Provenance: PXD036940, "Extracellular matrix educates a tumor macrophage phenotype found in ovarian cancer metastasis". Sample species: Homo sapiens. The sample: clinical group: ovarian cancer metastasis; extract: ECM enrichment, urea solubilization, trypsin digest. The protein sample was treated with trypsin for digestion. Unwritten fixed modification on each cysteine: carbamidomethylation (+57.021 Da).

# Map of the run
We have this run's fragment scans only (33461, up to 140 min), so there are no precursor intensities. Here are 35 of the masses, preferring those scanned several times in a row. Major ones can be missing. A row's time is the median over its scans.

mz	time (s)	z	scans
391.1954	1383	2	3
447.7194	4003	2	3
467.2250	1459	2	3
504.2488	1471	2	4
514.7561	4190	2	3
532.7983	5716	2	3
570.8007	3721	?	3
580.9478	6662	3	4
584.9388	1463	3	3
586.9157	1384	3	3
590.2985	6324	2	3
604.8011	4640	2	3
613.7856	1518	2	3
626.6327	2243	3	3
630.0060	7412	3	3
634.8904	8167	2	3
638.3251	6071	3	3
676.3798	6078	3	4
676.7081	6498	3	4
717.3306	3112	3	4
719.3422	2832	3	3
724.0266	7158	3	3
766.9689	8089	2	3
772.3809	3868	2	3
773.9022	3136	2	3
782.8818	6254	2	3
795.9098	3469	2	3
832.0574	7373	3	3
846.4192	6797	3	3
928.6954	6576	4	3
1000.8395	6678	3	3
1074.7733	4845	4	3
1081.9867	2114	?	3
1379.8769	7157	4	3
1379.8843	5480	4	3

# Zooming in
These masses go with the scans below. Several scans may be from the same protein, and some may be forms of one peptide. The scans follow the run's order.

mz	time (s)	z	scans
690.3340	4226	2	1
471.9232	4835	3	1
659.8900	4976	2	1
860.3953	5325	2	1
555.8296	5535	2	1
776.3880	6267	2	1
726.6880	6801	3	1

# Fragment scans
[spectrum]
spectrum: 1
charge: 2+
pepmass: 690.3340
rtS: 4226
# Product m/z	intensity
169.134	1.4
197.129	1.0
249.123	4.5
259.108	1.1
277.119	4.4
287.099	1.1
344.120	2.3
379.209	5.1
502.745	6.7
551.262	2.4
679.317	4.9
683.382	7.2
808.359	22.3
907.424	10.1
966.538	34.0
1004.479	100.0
Peptide: EFVPVEQGDGFR (0.99)
Source protein: Electron transfer flavoprotein-ubiquinone oxidoreductase, mitochondrial (ETFDH, Q16134)
Annotated peaks:
y3 379.209
y5 551.262
y6 679.317
y7 808.359
y8 907.424
y9 1004.479
y9²⁺ 502.745
b2 277.119
b2-H2O 259.108
a2 249.123
int. VP-CO 169.134
int. VP 197.129

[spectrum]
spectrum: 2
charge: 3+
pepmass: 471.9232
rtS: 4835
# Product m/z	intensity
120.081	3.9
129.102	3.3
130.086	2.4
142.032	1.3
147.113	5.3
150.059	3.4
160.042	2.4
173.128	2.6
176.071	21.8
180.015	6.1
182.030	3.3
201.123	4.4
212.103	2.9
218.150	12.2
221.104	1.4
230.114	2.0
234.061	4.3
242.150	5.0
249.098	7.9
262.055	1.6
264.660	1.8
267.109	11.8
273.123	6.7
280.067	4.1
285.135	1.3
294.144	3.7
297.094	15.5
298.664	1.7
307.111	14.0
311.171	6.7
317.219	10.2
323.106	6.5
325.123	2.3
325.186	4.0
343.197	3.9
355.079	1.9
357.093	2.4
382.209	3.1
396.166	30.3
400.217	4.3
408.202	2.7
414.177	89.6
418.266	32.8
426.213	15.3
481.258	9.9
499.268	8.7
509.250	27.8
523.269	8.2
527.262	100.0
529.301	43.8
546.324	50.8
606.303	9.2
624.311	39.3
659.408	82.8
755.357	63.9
Peptide: EHFLPMLQTVAK (0.99)
Source protein: Myosin light polypeptide 6 (MYL6, P60660)
Annotated peaks:
y1 147.113
y2 218.150
y3 317.219
y4 418.266
y5 546.324
y6 659.408
b2 267.109
b3 414.177
b4 527.262
b5 624.311
b6 755.357
y1-H2O 129.102
y1-NH3 130.086
y2-NH3 201.123
y5-NH3 529.301
y5-H2O²⁺ 264.660
b2-H2O 249.098
b3-H2O 396.166
b4-H2O 509.250
b5-H2O 606.303
a4 499.268
int. QT-H2O 212.103
int. QT 230.114
int. LQ 242.150
int. HF 285.135
int. LQT-H2O 325.186
int. LQT 343.197
int. QTVA 400.217
F immonium 120.081

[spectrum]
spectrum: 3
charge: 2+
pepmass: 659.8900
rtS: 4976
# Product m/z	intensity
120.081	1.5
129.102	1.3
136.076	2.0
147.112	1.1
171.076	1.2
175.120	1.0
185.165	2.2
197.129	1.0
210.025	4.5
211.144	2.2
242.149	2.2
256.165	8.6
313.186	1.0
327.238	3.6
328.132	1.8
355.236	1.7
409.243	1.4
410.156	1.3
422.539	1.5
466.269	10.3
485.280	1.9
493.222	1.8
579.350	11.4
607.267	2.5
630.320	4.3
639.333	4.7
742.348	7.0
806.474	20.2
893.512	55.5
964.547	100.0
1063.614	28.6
Peptide: AALVASGGIIGYVK (0.99)
Source protein: Transmembrane protein 14C (TMEM14C, Q9P0S9)
Annotated peaks:
y1 147.112
y3 409.243
y4 466.269
y5 579.350
y8 806.474
y9 893.512
y10 964.547
y11 1063.614
b3 256.165
b4 355.236
y1-H2O 129.102
a4 327.238
Y immonium 136.076

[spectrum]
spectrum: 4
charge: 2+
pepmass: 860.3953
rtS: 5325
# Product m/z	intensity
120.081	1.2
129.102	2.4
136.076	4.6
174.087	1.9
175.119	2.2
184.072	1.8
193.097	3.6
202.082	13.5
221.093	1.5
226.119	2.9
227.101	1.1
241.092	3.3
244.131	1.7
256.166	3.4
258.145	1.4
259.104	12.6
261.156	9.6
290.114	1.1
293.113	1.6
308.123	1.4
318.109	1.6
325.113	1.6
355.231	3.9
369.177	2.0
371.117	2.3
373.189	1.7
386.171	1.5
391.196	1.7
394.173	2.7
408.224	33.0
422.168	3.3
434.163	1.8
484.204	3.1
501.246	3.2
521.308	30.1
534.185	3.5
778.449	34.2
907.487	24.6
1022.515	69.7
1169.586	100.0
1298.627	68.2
Peptide: NSGYEFDEGSIIFNK (0.99)
Source protein: ATP synthase F(1) complex subunit gamma, mitochondrial (ATP5F1C, P36542)
Annotated peaks:
y2 261.156
y3 408.224
y4 521.308
y7 778.449
y8 907.487
y9 1022.515
y10 1169.586
y11 1298.627
b2 202.082
b3 259.104
b4 422.168
y1-H2O 129.102
y2-NH3 244.131
y3-NH3 391.196
b2-H2O 184.072
b3-H2O 241.092
b5-NH3 534.185
a2 174.087
a4 394.173
int. GY-CO 193.097
int. GY 221.093
int. GSI 258.145
int. SGY-H2O 290.114
int. YE 293.113
int. SGY 308.123
F immonium 120.081
Y immonium 136.076

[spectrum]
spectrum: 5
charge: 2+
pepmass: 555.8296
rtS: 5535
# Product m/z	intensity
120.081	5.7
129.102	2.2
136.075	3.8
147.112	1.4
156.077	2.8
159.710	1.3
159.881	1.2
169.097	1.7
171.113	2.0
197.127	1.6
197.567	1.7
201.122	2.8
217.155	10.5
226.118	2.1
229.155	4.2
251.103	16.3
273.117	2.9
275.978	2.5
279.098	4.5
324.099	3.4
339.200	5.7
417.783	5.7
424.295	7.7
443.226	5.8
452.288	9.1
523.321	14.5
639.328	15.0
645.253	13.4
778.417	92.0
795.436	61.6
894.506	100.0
Peptide: LGPALATGNVVV (0.99)
Source protein: Aldehyde dehydrogenase, mitochondrial (ALDH2, P05091)
Annotated peaks:
y2 217.155
b2 171.113
b4 339.200
b5 452.288
b6 523.321
b9 795.436
b10 894.506
b9-NH3 778.417
a5 424.295
int. PA 169.097
int. GPA 226.118
int. TGN 273.117

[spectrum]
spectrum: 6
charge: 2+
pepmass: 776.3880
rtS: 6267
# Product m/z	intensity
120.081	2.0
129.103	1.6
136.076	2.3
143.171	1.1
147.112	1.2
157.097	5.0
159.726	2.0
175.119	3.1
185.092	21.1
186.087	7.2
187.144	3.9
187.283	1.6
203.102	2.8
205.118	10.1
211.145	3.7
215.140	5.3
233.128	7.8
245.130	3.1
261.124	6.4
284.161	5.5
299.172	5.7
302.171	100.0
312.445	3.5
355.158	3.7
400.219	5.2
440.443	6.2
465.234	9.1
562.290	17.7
Peptide: GQLTTDQVFPYPSV (0.99)
Source protein: Very long-chain specific acyl-CoA dehydrogenase, mitochondrial (ACADVL, P49748)
Annotated peaks:
y2 205.118
y3 302.171
y4 465.234
y5 562.290
b2 186.087
b3 299.172
b4 400.219
y3-H2O 284.161
int. PS-CO 157.097
int. PS 185.092
int. LT-CO 187.144
int. TT 203.102
int. LT 215.140
int. PY-CO 233.128
int. FP 245.130
int. PY 261.124
F immonium 120.081
Y immonium 136.076

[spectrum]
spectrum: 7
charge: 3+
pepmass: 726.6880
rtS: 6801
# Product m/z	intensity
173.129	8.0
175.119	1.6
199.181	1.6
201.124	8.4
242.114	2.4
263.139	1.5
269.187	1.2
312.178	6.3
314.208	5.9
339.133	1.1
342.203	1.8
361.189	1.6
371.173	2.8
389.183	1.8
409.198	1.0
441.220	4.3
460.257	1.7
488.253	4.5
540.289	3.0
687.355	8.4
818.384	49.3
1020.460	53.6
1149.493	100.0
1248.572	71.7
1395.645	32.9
Peptide: SLLLDPGSFVESDMFVEHR (0.99)
Source protein: Propionyl-CoA carboxylase beta chain, mitochondrial (PCCB, P05166)
Annotated peaks:
y1 175.119
y2 312.178
y3 441.220
y4 540.289
y5 687.355
y8 1020.460
y9 1149.493
y10 1248.572
y11 1395.645
b2 201.124
b3 314.208
a2 173.129
int. PGS 242.114
int. LLD 342.203
int. PGSF 389.183
int. PGSFV 488.253

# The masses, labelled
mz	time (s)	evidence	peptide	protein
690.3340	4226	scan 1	EFVPVEQGDGFR	ETFDH
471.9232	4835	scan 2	EHFLPMLQTVAK	MYL6
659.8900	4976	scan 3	AALVASGGIIGYVK	TMEM14C
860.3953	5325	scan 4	NSGYEFDEGSIIFNK	ATP5F1C
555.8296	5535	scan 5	LGPALATGNVVV	ALDH2
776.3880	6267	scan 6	GQLTTDQVFPYPSV	ACADVL
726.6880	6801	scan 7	SLLLDPGSFVESDMFVEHR	PCCB